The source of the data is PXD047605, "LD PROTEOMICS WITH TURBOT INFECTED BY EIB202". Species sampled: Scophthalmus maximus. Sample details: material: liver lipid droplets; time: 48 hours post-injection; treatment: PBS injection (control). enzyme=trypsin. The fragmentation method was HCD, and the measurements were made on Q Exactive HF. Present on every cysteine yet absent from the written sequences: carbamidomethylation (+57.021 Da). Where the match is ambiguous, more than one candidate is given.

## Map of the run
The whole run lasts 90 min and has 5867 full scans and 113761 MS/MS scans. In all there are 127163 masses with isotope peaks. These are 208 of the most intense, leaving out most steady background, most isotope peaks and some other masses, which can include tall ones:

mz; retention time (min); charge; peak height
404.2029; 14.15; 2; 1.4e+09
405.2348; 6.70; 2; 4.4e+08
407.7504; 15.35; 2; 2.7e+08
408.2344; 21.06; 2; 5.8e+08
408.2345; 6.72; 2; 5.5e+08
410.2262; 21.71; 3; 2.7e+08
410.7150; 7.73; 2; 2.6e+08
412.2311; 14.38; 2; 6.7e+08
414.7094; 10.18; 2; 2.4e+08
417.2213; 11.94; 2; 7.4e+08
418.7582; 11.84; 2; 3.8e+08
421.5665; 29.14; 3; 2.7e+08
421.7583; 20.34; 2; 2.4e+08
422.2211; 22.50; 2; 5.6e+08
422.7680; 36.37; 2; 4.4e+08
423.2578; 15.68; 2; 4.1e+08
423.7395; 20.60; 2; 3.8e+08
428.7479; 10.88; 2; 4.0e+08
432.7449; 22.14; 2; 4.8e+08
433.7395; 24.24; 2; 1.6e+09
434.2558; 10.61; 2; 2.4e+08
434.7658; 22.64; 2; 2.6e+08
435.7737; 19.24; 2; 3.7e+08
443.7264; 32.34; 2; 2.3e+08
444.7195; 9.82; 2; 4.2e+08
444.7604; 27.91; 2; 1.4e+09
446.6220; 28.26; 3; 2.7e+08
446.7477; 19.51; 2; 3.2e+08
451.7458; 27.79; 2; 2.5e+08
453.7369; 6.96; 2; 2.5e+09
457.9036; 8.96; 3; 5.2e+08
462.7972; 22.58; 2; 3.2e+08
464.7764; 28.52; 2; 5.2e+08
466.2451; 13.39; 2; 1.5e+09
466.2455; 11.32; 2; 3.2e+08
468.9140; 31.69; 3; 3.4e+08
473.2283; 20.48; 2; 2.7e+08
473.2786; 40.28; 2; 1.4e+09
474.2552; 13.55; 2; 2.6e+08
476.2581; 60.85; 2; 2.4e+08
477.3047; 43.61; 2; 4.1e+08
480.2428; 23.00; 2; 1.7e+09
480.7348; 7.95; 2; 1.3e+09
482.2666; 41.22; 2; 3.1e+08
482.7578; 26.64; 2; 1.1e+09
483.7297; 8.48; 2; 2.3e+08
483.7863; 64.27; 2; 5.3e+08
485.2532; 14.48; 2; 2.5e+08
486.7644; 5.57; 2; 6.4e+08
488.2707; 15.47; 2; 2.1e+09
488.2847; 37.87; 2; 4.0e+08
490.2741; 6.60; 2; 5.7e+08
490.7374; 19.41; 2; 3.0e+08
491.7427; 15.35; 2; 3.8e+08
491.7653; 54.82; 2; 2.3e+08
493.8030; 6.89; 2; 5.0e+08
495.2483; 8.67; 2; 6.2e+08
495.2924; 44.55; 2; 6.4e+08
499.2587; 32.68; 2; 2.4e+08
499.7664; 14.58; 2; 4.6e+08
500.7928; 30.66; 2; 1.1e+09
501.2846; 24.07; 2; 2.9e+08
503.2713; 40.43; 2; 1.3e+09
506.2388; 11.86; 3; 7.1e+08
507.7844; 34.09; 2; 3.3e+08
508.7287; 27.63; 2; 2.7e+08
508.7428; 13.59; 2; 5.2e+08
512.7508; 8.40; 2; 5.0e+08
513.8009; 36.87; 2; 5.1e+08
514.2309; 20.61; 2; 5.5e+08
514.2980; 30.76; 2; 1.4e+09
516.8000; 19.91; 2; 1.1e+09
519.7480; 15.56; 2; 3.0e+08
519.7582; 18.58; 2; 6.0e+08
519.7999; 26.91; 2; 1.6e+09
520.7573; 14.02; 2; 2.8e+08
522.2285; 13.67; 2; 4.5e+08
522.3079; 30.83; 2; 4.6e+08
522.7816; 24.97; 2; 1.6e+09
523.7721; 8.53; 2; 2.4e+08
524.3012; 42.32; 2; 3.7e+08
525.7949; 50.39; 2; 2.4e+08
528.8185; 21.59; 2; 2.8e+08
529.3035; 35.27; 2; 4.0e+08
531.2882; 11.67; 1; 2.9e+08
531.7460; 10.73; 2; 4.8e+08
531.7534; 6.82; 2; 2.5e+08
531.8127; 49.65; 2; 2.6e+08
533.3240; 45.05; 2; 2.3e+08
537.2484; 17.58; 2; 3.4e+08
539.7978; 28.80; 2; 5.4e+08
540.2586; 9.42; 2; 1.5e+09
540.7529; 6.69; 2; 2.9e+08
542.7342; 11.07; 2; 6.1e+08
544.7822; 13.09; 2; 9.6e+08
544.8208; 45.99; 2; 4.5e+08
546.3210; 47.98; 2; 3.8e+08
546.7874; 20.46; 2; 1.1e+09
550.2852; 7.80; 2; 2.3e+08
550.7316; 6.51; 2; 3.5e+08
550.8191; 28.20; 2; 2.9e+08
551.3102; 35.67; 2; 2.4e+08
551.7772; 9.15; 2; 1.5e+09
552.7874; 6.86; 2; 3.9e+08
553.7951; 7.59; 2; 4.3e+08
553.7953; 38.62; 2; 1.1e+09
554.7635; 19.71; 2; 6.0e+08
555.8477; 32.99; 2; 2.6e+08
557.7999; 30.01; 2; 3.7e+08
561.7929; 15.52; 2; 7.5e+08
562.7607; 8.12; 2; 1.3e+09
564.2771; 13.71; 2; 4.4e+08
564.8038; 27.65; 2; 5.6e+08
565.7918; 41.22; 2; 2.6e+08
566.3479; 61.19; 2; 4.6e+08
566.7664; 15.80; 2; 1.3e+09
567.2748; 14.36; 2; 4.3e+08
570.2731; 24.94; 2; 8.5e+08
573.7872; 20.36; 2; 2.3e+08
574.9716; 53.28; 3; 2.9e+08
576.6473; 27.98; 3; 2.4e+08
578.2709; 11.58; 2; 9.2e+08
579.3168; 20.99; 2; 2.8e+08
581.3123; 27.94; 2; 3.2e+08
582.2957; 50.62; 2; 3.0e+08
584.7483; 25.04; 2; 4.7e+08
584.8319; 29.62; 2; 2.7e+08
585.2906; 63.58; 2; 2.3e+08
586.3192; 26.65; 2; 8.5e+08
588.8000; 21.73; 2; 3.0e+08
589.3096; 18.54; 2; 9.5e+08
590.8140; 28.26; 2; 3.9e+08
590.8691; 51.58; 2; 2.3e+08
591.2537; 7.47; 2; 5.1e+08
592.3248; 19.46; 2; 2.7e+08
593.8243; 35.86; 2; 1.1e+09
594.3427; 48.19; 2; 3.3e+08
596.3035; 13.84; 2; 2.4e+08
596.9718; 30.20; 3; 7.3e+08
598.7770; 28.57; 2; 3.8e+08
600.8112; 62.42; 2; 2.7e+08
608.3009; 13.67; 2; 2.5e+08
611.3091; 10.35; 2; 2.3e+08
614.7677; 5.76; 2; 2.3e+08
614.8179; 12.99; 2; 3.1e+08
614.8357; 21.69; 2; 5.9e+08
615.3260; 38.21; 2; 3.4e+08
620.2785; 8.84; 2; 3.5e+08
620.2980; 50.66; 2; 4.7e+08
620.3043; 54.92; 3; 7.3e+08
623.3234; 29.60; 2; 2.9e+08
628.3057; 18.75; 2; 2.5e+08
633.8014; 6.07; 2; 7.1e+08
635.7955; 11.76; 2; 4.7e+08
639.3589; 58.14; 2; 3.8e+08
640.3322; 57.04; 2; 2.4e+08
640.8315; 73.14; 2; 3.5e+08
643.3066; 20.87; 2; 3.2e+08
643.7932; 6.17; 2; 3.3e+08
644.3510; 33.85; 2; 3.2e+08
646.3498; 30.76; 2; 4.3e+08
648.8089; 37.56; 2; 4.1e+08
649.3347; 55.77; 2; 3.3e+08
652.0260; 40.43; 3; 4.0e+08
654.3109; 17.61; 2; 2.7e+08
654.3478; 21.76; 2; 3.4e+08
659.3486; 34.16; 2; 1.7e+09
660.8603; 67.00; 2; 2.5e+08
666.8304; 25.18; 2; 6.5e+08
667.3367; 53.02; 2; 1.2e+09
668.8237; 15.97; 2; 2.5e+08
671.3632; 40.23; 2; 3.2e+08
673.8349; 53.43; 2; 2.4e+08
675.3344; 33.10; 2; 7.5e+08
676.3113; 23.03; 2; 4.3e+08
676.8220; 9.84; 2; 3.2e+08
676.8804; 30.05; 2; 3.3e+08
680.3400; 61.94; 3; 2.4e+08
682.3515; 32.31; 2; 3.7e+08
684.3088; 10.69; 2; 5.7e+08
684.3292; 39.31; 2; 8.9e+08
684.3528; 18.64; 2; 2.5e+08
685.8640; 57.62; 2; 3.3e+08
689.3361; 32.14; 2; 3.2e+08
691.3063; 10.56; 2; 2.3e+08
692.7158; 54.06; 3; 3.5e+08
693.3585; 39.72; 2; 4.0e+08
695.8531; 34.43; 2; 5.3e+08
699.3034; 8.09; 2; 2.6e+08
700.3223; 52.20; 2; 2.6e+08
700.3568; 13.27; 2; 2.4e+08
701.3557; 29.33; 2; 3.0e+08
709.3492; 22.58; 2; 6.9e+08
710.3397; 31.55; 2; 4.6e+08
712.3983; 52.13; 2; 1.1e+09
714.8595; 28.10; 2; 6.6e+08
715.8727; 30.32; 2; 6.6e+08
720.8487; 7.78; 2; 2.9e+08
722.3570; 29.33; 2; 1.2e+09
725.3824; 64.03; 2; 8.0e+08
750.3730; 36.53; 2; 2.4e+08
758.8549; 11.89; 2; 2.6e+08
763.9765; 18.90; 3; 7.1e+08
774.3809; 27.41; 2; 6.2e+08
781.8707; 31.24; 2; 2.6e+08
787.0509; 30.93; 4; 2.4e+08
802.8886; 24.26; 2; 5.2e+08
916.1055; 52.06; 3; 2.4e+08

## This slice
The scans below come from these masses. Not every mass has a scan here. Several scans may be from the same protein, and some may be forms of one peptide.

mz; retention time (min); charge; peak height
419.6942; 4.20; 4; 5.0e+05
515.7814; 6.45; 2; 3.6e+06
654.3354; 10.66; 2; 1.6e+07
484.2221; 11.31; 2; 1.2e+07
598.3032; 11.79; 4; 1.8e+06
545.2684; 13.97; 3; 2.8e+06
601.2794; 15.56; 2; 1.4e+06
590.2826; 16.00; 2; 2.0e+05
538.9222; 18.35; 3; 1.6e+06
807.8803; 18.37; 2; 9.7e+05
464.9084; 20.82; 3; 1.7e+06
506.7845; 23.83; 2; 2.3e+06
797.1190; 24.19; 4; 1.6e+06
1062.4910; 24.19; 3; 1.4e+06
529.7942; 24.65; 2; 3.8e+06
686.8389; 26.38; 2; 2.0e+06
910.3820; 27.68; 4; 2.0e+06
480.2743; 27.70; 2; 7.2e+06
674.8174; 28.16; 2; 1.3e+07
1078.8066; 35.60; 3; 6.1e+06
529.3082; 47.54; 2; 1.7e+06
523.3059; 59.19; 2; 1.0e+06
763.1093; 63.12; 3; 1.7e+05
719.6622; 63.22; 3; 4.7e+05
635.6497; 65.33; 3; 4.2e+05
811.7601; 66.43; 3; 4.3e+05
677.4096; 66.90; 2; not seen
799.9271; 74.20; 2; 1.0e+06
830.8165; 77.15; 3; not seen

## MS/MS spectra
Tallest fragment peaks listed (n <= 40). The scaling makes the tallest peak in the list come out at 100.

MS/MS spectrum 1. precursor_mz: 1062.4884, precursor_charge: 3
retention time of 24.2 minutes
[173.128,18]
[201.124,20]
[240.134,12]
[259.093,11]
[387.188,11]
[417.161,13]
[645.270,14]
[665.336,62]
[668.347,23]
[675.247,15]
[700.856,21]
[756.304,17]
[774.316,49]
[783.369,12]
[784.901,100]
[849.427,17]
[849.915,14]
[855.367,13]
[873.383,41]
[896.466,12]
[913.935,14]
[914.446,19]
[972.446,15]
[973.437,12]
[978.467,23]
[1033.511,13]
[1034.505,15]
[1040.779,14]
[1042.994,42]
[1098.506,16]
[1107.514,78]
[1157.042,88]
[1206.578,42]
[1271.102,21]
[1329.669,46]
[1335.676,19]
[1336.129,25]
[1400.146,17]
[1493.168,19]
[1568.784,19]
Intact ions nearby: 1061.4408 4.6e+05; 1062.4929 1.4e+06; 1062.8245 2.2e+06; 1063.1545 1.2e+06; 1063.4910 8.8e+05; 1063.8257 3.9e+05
Interpreted peaks: a2 = 173.128, b2 = 201.124, b3-H2O = 240.134, internal EE = 259.093, b4 = 387.188, internal TGEE = 417.161, b6 = 645.270, y12(2+) = 665.336, y6 = 668.347, y13(2+) = 700.856, b7-H2O = 756.304, b7 = 774.316, y7 = 783.369, y15(2+) = 784.901, y16(2+) = 849.427, b8-H2O = 855.367, b8 = 873.383, y8 = 896.466, y17(2+) = 913.935, b9 = 972.446, y18(2+) = 978.467, y9 = 1033.511, y9 iso1 = 1034.505, y19(2+) = 1042.994, y20-H2O(2+) = 1098.506, y20(2+) = 1107.514, y21(2+) = 1157.042, y22(2+) = 1206.578, y23(2+) = 1271.102, y12 = 1329.669, y25(2+) = 1400.146, y27(2+) = 1493.168, y15 = 1568.784
Possible identities:
1) VTGEEEEVVEEEEEPAAPAQHIDTHTGPR - almost certain

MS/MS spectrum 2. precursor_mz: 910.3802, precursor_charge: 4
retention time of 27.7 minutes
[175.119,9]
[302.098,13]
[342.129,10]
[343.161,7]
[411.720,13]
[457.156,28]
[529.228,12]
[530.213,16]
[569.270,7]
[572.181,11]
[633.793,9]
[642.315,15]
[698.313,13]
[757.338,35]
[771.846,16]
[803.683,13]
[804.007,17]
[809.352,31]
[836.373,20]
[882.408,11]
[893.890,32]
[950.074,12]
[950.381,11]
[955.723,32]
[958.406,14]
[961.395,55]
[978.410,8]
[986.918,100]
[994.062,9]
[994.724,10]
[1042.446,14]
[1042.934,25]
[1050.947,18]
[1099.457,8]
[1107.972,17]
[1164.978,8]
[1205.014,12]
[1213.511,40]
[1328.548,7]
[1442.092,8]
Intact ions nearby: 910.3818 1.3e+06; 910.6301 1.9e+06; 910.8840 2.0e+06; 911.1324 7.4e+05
Interpreted peaks: y1 = 175.119, internal DGE = 302.098, internal DPE = 342.129, b4 = 343.161, y6(2+) = 411.720, internal DPED = 457.156, b6 = 529.228, y9(2+) = 569.270, y10(2+) = 633.793, b7 = 642.315, y11(2+) = 698.313, b8 = 757.338, y12(2+) = 771.846, y20(3+) = 809.352, y13(2+) = 836.373, y14(2+) = 893.890, y15(2+) = 958.406, y24(3+) = 961.395, y16-NH3(2+) = 978.410, y16(2+) = 986.918, y17-NH3(2+) = 1042.446, y17(2+) = 1050.947, y28(3+) = 1099.457, y18(2+) = 1107.972, y19(2+) = 1164.978, y20-NH3(2+) = 1205.014, y20(2+) = 1213.511, y22(2+) = 1328.548
Possible identities:
1) GAVDGELDPEDDPNNQGEDEFEEAEDERPQHR - almost certain

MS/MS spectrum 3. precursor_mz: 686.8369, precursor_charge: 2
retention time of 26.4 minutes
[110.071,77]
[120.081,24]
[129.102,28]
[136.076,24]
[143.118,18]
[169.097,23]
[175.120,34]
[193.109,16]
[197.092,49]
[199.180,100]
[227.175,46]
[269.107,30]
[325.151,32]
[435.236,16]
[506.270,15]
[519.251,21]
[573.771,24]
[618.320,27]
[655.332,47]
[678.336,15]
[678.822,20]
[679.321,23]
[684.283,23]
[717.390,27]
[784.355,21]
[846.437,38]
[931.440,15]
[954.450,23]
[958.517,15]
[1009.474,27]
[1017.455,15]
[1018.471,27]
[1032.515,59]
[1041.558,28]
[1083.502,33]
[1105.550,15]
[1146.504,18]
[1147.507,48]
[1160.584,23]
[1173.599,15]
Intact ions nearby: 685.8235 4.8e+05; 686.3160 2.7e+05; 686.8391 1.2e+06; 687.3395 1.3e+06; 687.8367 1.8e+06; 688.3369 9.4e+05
Interpreted peaks: F immonium = 120.081, y1-H2O = 129.102, a2 = 199.180, b2 = 227.175, prec-NH3(2+) = 678.336, y6 = 684.283, y9 = 1017.455, y10 = 1146.504
Possible identities:
1) IIESFVSSDTM(+15.99)K - highly likely

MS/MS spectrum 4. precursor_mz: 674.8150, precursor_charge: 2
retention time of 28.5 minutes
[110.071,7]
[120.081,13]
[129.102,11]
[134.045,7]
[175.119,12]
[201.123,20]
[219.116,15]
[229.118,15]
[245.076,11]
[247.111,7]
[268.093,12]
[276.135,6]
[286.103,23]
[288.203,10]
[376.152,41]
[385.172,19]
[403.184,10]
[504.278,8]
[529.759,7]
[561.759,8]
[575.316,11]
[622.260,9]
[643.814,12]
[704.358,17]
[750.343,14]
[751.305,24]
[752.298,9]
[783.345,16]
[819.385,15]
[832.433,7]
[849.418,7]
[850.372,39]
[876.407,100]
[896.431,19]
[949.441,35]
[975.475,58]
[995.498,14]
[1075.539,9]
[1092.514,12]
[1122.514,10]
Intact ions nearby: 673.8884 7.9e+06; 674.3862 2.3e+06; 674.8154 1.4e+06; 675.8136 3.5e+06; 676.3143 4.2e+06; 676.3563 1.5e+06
Interpreted peaks: no assignments
Possible identities: no reliable match

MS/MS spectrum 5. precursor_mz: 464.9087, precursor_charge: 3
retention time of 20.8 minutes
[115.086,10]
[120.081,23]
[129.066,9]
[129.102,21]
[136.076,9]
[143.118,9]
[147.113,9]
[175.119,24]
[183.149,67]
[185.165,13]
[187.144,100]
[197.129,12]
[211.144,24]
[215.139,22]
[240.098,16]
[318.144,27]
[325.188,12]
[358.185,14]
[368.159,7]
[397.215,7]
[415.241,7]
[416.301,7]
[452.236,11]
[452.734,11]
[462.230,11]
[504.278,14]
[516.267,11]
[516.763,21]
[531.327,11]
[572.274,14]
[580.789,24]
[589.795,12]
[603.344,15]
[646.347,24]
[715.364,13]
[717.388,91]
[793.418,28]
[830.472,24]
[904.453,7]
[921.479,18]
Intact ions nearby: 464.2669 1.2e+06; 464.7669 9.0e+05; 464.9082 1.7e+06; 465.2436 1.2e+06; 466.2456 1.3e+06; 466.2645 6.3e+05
Interpreted peaks: F immonium = 120.081, y1 = 175.119, a2 = 187.144, b2-H2O = 197.129, b2 = 215.139, y6(2+) = 397.215, y3 = 416.301, y7-H2O(2+) = 452.236, y7-NH3(2+) = 452.734, y8-H2O(2+) = 516.267, y8-NH3(2+) = 516.763, y4 = 531.327, y9-H2O(2+) = 580.789, y9(2+) = 589.795, y5 = 646.347, y6 = 793.418, y7-NH3 = 904.453, y7 = 921.479
Possible identities:
1) TLEQQFDDIKR - almost certain

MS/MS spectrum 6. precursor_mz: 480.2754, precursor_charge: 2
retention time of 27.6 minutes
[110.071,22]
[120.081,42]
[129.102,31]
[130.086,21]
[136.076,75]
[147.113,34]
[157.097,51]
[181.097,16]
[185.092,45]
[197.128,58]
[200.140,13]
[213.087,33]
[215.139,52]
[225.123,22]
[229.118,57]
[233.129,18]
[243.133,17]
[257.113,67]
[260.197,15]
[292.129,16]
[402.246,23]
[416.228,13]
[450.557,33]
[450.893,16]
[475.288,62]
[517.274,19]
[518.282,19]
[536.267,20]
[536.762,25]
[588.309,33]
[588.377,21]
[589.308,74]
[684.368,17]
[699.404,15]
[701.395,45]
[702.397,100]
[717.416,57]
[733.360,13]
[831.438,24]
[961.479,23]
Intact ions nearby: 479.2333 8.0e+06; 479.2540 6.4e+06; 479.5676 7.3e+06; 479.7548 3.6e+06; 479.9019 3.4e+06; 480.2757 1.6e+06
Interpreted peaks: y1-H2O = 129.102, y1-NH3 = 130.086, y1 = 147.113, a2 = 215.139, b2-H2O = 225.123, b2 = 243.133, y2 = 260.197, y4 = 475.288, y5 = 588.377, y6-H2O = 699.404, y6 = 717.416
Possible identities:
1) ELEISQLK - almost certain

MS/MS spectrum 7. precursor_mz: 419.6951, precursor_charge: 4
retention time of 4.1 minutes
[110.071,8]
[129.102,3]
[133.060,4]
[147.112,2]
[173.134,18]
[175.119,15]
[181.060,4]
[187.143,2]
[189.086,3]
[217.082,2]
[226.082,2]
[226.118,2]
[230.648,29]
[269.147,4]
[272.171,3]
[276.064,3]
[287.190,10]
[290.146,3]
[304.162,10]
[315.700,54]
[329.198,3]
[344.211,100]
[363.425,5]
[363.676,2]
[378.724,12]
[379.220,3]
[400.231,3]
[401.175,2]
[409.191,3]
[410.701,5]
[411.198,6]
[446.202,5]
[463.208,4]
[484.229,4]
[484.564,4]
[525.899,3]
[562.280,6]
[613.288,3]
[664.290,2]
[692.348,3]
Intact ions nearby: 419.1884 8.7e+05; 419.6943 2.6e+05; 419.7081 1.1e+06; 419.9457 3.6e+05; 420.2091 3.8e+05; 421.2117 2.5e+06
Interpreted peaks: H immonium = 110.071, y1 = 175.119, b2 = 226.082, y4(2+) = 269.147, y2 = 272.171, y11(4+) = 363.425, y11(4+) iso1 = 363.676, y3 = 400.231, y9(3+) = 409.191, y11(3+) = 484.229, y11(3+) iso1 = 484.564, y9(2+) = 613.288
Possible identities:
1) (-17.03)-QNPQHHYNHHQPR - highly likely

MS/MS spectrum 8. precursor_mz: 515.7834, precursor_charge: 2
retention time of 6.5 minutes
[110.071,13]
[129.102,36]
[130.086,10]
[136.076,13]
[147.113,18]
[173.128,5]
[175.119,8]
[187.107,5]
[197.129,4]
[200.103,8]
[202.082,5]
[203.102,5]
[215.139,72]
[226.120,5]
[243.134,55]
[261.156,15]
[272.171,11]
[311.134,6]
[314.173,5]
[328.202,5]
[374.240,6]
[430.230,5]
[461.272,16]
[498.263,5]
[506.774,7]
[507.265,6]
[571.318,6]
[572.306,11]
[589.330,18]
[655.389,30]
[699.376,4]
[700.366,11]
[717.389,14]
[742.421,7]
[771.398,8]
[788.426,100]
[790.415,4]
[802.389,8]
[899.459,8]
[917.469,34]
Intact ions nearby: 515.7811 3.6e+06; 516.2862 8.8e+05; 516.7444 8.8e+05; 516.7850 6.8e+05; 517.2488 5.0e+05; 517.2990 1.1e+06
Interpreted peaks: y1-H2O = 129.102, y1-NH3 = 130.086, y1 = 147.113, internal AQ = 200.103, a2 = 215.139, b2 = 243.134, y2 = 261.156, b3 = 314.173, y3 = 374.240, y4 = 461.272, prec-H2O(2+) = 506.774, prec-NH3(2+) = 507.265, y5-H2O = 571.318, y5-NH3 = 572.306, y5 = 589.330, y6-H2O = 699.376, y6-NH3 = 700.366, y6 = 717.389, y7-NH3 = 771.398, y7 = 788.426, y8-H2O = 899.459, y8 = 917.469
Possible identities:
1) LEAQQSLNK - highly likely

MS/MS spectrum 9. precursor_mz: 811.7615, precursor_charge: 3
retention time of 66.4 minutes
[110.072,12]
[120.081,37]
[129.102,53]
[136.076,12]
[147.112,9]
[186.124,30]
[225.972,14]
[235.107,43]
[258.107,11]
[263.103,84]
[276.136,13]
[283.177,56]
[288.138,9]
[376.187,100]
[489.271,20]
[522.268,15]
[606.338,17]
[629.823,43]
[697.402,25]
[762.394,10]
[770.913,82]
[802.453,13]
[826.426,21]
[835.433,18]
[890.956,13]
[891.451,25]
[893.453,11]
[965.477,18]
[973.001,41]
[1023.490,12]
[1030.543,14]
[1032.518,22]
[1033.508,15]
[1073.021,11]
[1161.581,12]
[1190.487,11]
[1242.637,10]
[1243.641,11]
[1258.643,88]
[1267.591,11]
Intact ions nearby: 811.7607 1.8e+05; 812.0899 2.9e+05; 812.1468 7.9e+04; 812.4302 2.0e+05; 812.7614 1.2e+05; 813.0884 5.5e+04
Interpreted peaks: F immonium = 120.081, y1-H2O = 129.102, y1 = 147.112, internal GK = 186.124, a2 = 235.107, internal QE = 258.107, b2 = 263.103, internal FQ = 276.136, internal PGK = 283.177, b3 = 376.187, b4 = 489.271, y4 = 522.268, y11(2+) = 629.823, y14-NH3(2+) = 762.394, y14(2+) = 770.913, y15-H2O(2+) = 826.426, y15(2+) = 835.433, y16-NH3(2+) = 890.956, y16-NH3(2+) iso1 = 891.451, b7 = 893.453, y8 = 965.477, y17(2+) = 973.001, y10 = 1161.581, y11 = 1258.643
Possible identities:
1) DFLIFQEPGKPPVNITDNNFK - highly likely

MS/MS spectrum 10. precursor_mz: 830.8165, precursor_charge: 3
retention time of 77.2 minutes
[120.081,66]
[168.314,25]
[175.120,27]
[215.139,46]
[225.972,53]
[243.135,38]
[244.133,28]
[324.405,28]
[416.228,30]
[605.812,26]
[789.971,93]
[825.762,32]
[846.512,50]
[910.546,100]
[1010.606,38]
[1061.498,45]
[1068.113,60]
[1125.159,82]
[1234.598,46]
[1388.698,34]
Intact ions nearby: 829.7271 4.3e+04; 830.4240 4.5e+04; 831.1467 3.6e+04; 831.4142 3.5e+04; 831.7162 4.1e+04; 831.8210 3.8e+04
Interpreted peaks: y1 = 175.120, a2 = 215.139, b2 = 243.135, y14(2+) = 789.971, y15(2+) = 846.512, y16(2+) = 910.546, y18(2+) = 1010.606, y19(2+) = 1068.113
Possible identities:
1) EILDTVQLPLQRPELLSLGLSR - highly likely

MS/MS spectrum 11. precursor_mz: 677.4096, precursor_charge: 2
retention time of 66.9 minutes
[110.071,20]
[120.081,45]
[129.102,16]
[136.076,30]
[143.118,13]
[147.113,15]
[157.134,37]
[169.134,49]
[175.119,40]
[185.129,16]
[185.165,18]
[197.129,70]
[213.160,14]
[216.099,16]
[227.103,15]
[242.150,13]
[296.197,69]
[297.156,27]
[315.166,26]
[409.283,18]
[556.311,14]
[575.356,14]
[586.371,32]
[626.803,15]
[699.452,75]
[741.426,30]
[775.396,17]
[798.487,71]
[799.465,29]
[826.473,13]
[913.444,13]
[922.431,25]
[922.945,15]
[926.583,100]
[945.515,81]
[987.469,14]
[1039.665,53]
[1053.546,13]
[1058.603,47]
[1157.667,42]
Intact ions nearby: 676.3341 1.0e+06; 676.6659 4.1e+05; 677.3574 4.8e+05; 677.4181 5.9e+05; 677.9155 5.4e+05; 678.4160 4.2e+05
Interpreted peaks: y1 = 175.119, b3-H2O = 297.156, b3 = 315.166, b5 = 556.311, y5 = 586.371, y6 = 699.452, y8 = 926.583, y9 = 1039.665
Possible identities:
1) VSQLQVLQAVLR - highly likely

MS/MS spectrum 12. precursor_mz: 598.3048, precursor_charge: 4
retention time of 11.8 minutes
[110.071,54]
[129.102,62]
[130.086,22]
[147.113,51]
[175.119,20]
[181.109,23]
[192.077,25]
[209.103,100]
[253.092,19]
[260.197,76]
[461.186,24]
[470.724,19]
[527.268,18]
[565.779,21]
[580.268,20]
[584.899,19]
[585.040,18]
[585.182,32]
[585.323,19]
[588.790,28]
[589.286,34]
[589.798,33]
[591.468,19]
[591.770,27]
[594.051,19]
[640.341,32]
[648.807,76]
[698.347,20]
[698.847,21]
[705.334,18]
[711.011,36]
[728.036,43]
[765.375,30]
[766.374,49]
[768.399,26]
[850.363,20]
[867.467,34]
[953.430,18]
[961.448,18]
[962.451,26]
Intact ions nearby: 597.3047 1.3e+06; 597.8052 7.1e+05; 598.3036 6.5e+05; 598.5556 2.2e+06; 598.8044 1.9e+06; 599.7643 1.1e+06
Interpreted peaks: H immonium = 110.071, y1-H2O = 129.102, y1-NH3 = 130.086, y1 = 147.113, a2 = 181.109, b2 = 209.103, internal HD = 253.092, y2 = 260.197, b4 = 461.186, b8(2+) = 470.724, b9(2+) = 527.268, prec-NH3(4+) = 594.051, y5 = 640.341, b11(2+) = 648.807, b12(2+) = 698.347, b12(2+) iso1 = 698.847, b18(3+) = 711.011, y18(3+) = 728.036, y6 = 768.399, y7 = 867.467
Possible identities:
1) AHHDIHTQLQDVQVQHQDLK - almost certain

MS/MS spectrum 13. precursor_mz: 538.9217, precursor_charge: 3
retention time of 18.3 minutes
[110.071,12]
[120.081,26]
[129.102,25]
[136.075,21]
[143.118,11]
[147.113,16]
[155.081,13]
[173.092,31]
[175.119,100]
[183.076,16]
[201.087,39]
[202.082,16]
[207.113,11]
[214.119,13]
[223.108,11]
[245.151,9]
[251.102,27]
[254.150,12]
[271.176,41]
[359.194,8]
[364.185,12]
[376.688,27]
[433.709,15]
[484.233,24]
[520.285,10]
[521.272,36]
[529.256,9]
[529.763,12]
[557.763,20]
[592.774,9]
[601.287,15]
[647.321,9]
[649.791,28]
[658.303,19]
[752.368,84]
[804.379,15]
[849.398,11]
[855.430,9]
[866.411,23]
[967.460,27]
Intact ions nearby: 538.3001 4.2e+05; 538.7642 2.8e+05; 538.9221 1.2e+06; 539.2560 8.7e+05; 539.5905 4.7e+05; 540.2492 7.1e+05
Interpreted peaks: H immonium = 110.071, F immonium = 120.081, a2 = 173.092, y1 = 175.119, b2-H2O = 183.076, b2 = 201.087, internal NS = 202.082, internal VN = 214.119, y6(2+) = 376.688, y7(2+) = 433.709, y8(2+) = 484.233, y9(2+) = 557.763, y10-NH3(2+) = 592.774, y10(2+) = 601.287, y11-NH3(2+) = 649.791, y11(2+) = 658.303, y6 = 752.368, y7 = 866.411, y8 = 967.460
Possible identities:
1) EAVNSFTNPDHLDR - almost certain

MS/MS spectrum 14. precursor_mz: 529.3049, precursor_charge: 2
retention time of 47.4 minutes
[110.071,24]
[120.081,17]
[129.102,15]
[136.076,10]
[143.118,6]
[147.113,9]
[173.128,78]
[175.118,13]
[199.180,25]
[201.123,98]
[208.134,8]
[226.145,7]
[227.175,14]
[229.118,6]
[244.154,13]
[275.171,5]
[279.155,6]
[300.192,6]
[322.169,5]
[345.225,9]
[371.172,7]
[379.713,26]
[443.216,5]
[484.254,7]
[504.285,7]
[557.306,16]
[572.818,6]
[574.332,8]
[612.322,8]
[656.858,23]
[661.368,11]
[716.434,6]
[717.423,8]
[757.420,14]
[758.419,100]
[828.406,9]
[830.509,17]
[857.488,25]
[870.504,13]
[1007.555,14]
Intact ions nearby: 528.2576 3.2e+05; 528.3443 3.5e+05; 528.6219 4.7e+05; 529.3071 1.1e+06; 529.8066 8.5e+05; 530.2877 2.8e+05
Interpreted peaks: y1-H2O = 129.102, y1 = 147.113, a2 = 173.128, b2 = 201.123, y2 = 275.171, y4-NH3(2+) = 279.155, b3 = 300.192, internal PSW = 371.172, y6(2+) = 379.713, internal PSWL = 484.254, y4-NH3 = 557.306, y4 = 574.332, y5 = 661.368, y6 = 758.419, y7 = 857.488
Possible identities:
1) SIVPSWLQK - almost certain

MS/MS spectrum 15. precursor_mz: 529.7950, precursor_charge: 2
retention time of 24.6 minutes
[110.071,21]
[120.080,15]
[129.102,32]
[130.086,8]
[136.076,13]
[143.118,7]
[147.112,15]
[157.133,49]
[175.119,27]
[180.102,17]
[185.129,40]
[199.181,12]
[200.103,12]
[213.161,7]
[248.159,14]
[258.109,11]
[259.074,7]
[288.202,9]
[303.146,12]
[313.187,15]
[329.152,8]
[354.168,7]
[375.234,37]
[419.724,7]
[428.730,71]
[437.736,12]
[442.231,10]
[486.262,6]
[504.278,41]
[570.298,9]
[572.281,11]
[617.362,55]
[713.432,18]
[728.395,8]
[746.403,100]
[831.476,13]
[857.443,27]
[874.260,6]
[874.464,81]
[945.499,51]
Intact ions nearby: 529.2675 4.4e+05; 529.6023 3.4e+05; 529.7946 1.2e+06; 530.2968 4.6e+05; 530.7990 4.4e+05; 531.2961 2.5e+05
Interpreted peaks: a2 = 157.133, y1 = 175.119, b2 = 185.129, internal AQ = 200.103, internal QE = 258.109, y2 = 288.202, b3 = 313.187, y3 = 375.234, y7-H2O(2+) = 428.730, y7(2+) = 437.736, b4 = 442.231, y4-H2O = 486.262, y4 = 504.278, y5 = 617.362, y6-H2O = 728.395, y6 = 746.403, y7-NH3 = 857.443, y7 = 874.464, y8 = 945.499
Possible identities:
1) LAQELESLR - almost certain

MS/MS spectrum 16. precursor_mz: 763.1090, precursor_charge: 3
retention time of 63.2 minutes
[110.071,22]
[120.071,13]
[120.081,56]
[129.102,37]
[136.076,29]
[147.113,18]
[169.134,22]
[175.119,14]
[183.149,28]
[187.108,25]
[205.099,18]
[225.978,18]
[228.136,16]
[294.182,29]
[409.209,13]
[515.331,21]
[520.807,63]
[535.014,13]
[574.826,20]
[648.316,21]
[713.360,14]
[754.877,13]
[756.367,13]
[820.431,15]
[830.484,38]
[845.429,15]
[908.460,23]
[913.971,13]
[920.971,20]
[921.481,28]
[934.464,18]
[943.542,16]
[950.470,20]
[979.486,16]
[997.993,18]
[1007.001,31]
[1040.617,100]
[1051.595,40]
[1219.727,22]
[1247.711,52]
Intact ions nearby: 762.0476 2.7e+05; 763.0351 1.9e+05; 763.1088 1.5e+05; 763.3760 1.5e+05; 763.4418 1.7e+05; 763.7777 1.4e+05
Interpreted peaks: y1 = 175.119, b3 = 228.136, internal PVP = 294.182, y5 = 515.331, y10(2+) = 520.807, b12(2+) = 574.826, y8 = 830.484, y9 = 943.542, y10 = 1040.617, b11 = 1051.595, y12-NH3 = 1219.727, b13 = 1247.711
Possible identities:
1) LGGAGTVRPLEPVPLDTVVLGAR - highly likely

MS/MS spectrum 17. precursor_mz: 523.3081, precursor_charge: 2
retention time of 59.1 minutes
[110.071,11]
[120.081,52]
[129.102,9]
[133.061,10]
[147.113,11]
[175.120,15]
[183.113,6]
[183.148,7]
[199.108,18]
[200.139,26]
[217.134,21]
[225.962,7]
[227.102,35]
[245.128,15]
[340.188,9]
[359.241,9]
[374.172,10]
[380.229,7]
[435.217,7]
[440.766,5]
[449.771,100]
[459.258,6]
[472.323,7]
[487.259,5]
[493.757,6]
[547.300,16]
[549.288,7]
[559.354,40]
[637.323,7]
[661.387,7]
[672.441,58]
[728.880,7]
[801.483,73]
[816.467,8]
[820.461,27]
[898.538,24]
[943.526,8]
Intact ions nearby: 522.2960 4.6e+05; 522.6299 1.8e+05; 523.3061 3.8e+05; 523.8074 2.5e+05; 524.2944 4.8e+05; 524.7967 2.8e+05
Interpreted peaks: F immonium = 120.081, y1 = 175.120, internal PE-CO = 199.108, a2 = 217.134, internal PE = 227.102, b2 = 245.128, internal PEL = 340.188, y3 = 359.241, b3 = 374.172, y8-H2O(2+) = 440.766, y8(2+) = 449.771, a4 = 459.258, y4 = 472.323, b4 = 487.259, y5 = 559.354, y6 = 672.441, y7 = 801.483, y8 = 898.538
Possible identities:
1) FPELSLALR - almost certain

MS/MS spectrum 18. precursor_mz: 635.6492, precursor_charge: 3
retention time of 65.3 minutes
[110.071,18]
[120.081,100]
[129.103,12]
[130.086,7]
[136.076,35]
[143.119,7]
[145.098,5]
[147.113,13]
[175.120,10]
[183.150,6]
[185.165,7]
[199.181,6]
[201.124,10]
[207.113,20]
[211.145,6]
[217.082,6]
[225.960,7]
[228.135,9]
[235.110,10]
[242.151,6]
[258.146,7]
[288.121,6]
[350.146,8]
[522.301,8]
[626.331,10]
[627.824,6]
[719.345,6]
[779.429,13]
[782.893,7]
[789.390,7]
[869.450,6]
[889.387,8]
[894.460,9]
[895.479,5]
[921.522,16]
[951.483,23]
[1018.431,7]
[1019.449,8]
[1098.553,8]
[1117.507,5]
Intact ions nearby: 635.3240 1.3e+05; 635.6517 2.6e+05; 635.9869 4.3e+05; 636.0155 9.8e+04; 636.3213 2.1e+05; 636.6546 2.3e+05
Interpreted peaks: no assignments
Possible identities: unassigned

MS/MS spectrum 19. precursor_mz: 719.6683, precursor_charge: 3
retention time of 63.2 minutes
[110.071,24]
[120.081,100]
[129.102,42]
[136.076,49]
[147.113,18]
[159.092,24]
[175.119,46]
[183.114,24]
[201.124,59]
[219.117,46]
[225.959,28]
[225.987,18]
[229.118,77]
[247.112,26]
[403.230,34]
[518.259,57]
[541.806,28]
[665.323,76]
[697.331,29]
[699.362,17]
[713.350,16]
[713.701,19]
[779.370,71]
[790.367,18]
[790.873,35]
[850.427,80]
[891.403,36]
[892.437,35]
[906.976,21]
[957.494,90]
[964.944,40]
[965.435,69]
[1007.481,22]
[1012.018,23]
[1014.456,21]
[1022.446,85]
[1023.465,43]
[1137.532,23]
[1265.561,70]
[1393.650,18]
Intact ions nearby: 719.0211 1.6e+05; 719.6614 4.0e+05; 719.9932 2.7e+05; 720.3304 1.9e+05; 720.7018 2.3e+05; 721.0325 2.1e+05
Interpreted peaks: F immonium = 120.081, W immonium = 159.092, y1 = 175.119, a2 = 201.124, b2 = 229.118, y3 = 403.230, y4 = 518.259, y5 = 665.323, y11(2+) = 697.331, y6 = 779.370, y12(2+) = 790.367, y12(2+) iso1 = 790.873, y14(2+) = 891.403, b7 = 892.437, y15(2+) = 964.944, y8 = 1007.481, y16(2+) = 1022.446, y10 = 1265.561, y11 = 1393.650
Possible identities:
1) IDFSDWKEEDLNFDLDR - highly likely

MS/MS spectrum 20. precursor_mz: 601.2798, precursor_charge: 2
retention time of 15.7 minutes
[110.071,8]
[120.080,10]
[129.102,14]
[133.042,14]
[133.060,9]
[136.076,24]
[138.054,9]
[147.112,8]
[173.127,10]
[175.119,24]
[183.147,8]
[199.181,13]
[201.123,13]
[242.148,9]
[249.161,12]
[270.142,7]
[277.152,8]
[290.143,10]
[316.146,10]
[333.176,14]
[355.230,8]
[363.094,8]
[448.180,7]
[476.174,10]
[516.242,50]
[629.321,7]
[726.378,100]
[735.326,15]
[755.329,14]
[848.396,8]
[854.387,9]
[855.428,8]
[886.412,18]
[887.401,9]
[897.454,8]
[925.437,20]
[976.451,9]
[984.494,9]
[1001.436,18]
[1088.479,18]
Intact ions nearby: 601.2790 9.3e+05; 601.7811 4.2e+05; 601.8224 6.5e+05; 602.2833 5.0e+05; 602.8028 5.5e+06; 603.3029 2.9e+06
Interpreted peaks: C(cam) immonium = 133.042, a2 = 173.127, y1 = 175.119, b2 = 201.123, y2 = 290.143, b3 = 316.146, internal SDC = 363.094, b4 = 476.174, y4 = 516.242, y5 = 629.321, y6 = 726.378, y7 = 886.412, y8 = 1001.436, y9 = 1088.479
Possible identities:
1) LSDCPIPEDR - almost certain

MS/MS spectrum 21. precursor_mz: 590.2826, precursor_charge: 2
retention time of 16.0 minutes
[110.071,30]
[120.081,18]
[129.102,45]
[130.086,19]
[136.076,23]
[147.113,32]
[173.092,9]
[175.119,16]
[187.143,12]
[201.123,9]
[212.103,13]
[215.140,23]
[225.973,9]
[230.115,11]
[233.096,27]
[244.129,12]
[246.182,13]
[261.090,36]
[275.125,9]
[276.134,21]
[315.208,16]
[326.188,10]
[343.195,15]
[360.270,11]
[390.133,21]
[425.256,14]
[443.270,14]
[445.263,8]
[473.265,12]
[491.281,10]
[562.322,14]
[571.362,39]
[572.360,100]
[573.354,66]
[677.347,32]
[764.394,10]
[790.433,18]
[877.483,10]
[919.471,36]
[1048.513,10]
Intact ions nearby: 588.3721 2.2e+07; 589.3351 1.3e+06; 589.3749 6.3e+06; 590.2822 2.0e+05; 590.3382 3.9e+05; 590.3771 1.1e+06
Interpreted peaks: y1-H2O = 129.102, y1-NH3 = 130.086, y1 = 147.113, a2 = 233.096, y2 = 246.182, b2 = 261.090, b3 = 390.133, y5-H2O = 473.265, y5 = 491.281, y6 = 562.322, y7 = 677.347, y8 = 790.433, y9 = 919.471, y10 = 1048.513
Possible identities:
1) MEEIDASSAVK - almost certain

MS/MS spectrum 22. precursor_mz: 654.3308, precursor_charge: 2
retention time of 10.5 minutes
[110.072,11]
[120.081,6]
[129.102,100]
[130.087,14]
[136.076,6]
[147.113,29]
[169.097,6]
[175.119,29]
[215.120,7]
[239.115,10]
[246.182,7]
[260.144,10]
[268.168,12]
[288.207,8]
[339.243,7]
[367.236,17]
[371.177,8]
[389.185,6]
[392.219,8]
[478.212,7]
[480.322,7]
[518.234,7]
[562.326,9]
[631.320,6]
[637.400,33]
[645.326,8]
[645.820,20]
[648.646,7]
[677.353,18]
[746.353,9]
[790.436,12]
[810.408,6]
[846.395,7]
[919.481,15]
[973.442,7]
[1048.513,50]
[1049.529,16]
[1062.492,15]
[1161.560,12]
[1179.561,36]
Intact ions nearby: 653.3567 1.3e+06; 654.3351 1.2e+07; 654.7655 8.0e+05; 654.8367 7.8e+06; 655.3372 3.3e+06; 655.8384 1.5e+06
Against scan 21, this peptide measures about 128.10 Da heavier. The peaks in common include scan 21's y1, y2, y6, y7, y8, y9 and y10. Shifted by that mass: that scan's b2 to 389.185 (b3 here), b3 to 518.234 (b4 here).
Interpreted peaks: y1-H2O = 129.102, y1-NH3 = 130.087, y1 = 147.113, y2 = 246.182, b2 = 260.144, b3-H2O = 371.177, b3 = 389.185, b4 = 518.234, y6 = 562.326, b5 = 631.320, prec-H2O(2+) = 645.326, prec-NH3(2+) = 645.820, y7 = 677.353, b6 = 746.353, y8 = 790.436, y9 = 919.481, b9-H2O = 973.442, y10 = 1048.513, b10 = 1062.492, b11 = 1161.560, y11 = 1179.561
Possible identities:
1) KMEEIDASSAVK - almost certain

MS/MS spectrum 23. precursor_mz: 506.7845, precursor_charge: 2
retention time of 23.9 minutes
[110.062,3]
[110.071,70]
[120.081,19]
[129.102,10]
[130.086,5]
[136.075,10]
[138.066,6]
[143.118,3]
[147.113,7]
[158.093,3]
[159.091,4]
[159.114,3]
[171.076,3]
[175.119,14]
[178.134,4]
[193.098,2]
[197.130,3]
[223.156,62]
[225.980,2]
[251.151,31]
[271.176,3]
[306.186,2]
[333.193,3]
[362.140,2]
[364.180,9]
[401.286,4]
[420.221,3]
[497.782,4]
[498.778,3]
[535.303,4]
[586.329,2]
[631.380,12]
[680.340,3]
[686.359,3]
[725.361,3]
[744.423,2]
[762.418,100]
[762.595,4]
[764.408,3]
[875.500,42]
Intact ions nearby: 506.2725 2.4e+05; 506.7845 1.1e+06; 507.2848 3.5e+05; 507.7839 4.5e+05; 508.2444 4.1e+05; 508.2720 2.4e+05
Interpreted peaks: H immonium = 110.071, y1-NH3 = 158.093, y1 = 175.119, a2 = 223.156, b2 = 251.151, y2-NH3 = 271.176, internal MTE = 362.140, b3-H2O = 364.180, y3 = 401.286, prec-H2O(2+) = 497.782, y5 = 631.380, b6 = 725.361, y6 = 762.418, y7 = 875.500
Possible identities:
1) HIMTEILR - almost certain

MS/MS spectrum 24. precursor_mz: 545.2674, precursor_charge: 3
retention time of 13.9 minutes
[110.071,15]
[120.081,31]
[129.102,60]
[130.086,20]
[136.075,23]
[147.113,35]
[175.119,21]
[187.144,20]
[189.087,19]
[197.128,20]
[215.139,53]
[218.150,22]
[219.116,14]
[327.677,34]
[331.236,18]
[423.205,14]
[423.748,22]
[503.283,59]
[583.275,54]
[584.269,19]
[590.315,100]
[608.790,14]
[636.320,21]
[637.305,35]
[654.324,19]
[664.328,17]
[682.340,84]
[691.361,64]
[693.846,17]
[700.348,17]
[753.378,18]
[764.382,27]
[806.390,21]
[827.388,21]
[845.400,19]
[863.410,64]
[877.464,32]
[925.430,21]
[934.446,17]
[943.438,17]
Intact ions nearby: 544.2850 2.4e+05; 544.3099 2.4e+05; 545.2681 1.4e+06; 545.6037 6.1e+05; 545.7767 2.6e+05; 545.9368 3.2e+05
Interpreted peaks: y1-H2O = 129.102, y1-NH3 = 130.086, y1 = 147.113, internal TS = 189.087, a2 = 215.139, y2 = 218.150, y3 = 331.236, y9-H2O(2+) = 423.205, y5 = 503.283, b5-H2O = 583.275, y6 = 590.315, b6-H2O = 682.340, y7 = 691.361, b6 = 700.348, b7-H2O = 753.378, y8 = 806.390, y9-H2O = 845.400, y9 = 863.410, b9-H2O = 925.430, y10 = 934.446, b9 = 943.438
Possible identities:
1) ELDKDVAGDTSGDLAK - more likely than not

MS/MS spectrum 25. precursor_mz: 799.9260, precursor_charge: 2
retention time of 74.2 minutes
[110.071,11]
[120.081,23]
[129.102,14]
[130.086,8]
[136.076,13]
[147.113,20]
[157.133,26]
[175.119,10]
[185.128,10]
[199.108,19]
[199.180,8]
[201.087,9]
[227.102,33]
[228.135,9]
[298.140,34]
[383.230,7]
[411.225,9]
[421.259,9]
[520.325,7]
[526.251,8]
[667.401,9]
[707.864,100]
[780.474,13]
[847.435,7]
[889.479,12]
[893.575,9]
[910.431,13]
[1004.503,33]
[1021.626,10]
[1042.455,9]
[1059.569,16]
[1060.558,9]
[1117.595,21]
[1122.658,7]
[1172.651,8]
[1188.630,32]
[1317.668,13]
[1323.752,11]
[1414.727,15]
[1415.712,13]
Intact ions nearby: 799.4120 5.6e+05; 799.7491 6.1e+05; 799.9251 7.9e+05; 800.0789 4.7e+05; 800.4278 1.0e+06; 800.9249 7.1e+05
Interpreted peaks: y1-H2O = 129.102, y1-NH3 = 130.086, y1 = 147.113, a2 = 157.133, b2 = 185.128, internal PE-CO = 199.108, internal EA = 201.087, internal PE = 227.102, internal PEA = 298.140, a4 = 383.230, b4 = 411.225, internal PEAID = 526.251, y12(2+) = 707.864, y7 = 889.479, y8 = 1004.503, y9 = 1117.595, y10 = 1188.630, y11 = 1317.668, y12 = 1414.727
Possible identities:
1) ALPEAIDNWTDLIK - almost certain

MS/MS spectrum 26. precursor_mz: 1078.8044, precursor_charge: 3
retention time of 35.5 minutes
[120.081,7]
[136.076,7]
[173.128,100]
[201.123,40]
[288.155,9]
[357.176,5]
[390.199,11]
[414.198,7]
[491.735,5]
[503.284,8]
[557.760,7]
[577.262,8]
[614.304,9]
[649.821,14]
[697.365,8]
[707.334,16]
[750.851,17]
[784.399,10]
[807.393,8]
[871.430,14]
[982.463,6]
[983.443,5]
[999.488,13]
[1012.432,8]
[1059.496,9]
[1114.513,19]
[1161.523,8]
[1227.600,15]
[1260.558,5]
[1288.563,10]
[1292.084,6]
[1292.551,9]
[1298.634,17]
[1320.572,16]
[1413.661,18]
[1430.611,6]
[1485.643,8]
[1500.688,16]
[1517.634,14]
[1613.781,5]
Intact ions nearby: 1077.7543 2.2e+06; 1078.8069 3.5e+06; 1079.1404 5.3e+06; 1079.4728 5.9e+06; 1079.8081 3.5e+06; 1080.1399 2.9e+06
Interpreted peaks: no assignments
Possible identities: unknown

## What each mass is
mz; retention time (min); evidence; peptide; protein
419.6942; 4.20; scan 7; (-17.03)-QNPQHHYNHHQPR; Uncharacterized protein (A0A6A4RUN1)
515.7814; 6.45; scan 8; LEAQQSLNK; Putative Golgi integral membrane protein 4 (A0A2U9B5P0)
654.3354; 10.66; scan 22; KMEEIDASSAVK; tardbpb
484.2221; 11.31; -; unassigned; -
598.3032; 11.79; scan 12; AHHDIHTQLQDVQVQHQDLK; Putative Golgi integral membrane protein 4 (A0A2U9B5P0)
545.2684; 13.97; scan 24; ELDKDVAGDTSGDLAK (uncertain); -
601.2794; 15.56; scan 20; LSDCPIPEDR; Uncharacterized protein (A0A6A4RUN1)
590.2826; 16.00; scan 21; MEEIDASSAVK; tardbpb
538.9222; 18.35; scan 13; EAVNSFTNPDHLDR; Uncharacterized protein (A0A6A4RUN1)
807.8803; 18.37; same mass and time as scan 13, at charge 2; EAVNSFTNPDHLDR; Uncharacterized protein (A0A6A4RUN1)
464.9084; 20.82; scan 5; TLEQQFDDIKR; Uncharacterized protein (A0A6A4RUN1)
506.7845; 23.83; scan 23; HIMTEILR; Uncharacterized protein (A0A6A4RUN1)
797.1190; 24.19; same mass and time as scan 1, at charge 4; VTGEEEEVVEEEEEPAAPAQHIDTHTGPR; Putative Golgi integral membrane protein 4 (A0A2U9B5P0)
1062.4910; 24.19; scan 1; VTGEEEEVVEEEEEPAAPAQHIDTHTGPR; Putative Golgi integral membrane protein 4 (A0A2U9B5P0)
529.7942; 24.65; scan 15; LAQELESLR; Uncharacterized protein (A0A6A4RUN1)
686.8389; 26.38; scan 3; IIESFVSSDTM(+15.99)K; Uncharacterized protein (A0A6A4RUN1)
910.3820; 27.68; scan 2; GAVDGELDPEDDPNNQGEDEFEEAEDERPQHR; Putative Golgi integral membrane protein 4 (A0A2U9B5P0)
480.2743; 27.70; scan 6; ELEISQLK; Putative Golgi integral membrane protein 4 (A0A2U9B5P0)
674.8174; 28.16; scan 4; unassigned; -
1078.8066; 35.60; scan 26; unassigned; -
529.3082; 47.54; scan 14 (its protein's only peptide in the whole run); SIVPSWLQK; nup153 (rests on one peptide)
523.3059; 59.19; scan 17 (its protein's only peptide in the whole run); FPELSLALR; nit1 (rests on one peptide)
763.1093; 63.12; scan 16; LGGAGTVRPLEPVPLDTVVLGAR; pex6
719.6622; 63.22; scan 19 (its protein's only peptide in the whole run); IDFSDWKEEDLNFDLDR; E3 ubiquitin-protein ligase (A0A6A4SP55) (rests on one peptide)
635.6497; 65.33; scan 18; unassigned; -
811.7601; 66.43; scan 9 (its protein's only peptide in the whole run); DFLIFQEPGKPPVNITDNNFK; ubiquitinyl hydrolase 1 (A0A8D3BN19) (rests on one peptide)
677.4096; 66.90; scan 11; VSQLQVLQAVLR; pex6
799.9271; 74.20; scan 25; ALPEAIDNWTDLIK; Uncharacterized protein (A0A6A4RUN1)
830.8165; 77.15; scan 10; EILDTVQLPLQRPELLSLGLSR; pex6

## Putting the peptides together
- Scans 1, 2, 6, 8 and 12: 5 peptides of Putative Golgi integral membrane protein 4 (SMAX5B_010213, A0A2U9B5P0). These scans cover residues 435-443, 506-513, 529-548 and 883-943 of its 983 residues.
- Scans 3, 5, 7, 13, 15, 20, 23 and 25: 8 peptides of Uncharacterized protein (F2P81_025480, A0A6A4RUN1). These scans cover residues 28-36, 94-105, 133-154, 262-275, 299-309 and 469-491 of its 633 residues.
- Scans 10, 11 and 16: 3 peptides of Peroxisomal ATPase PEX6 (pex6, A0A8D3BI28). These scans cover residues 102-124, 799-820 and 960-971 of its 1063 residues.
- Scans 21 and 22: 2 peptides of TAR DNA-binding protein 43 (tardbpb, A0A8D3B1B7). These scans cover residues 85-96 of its 463 residues.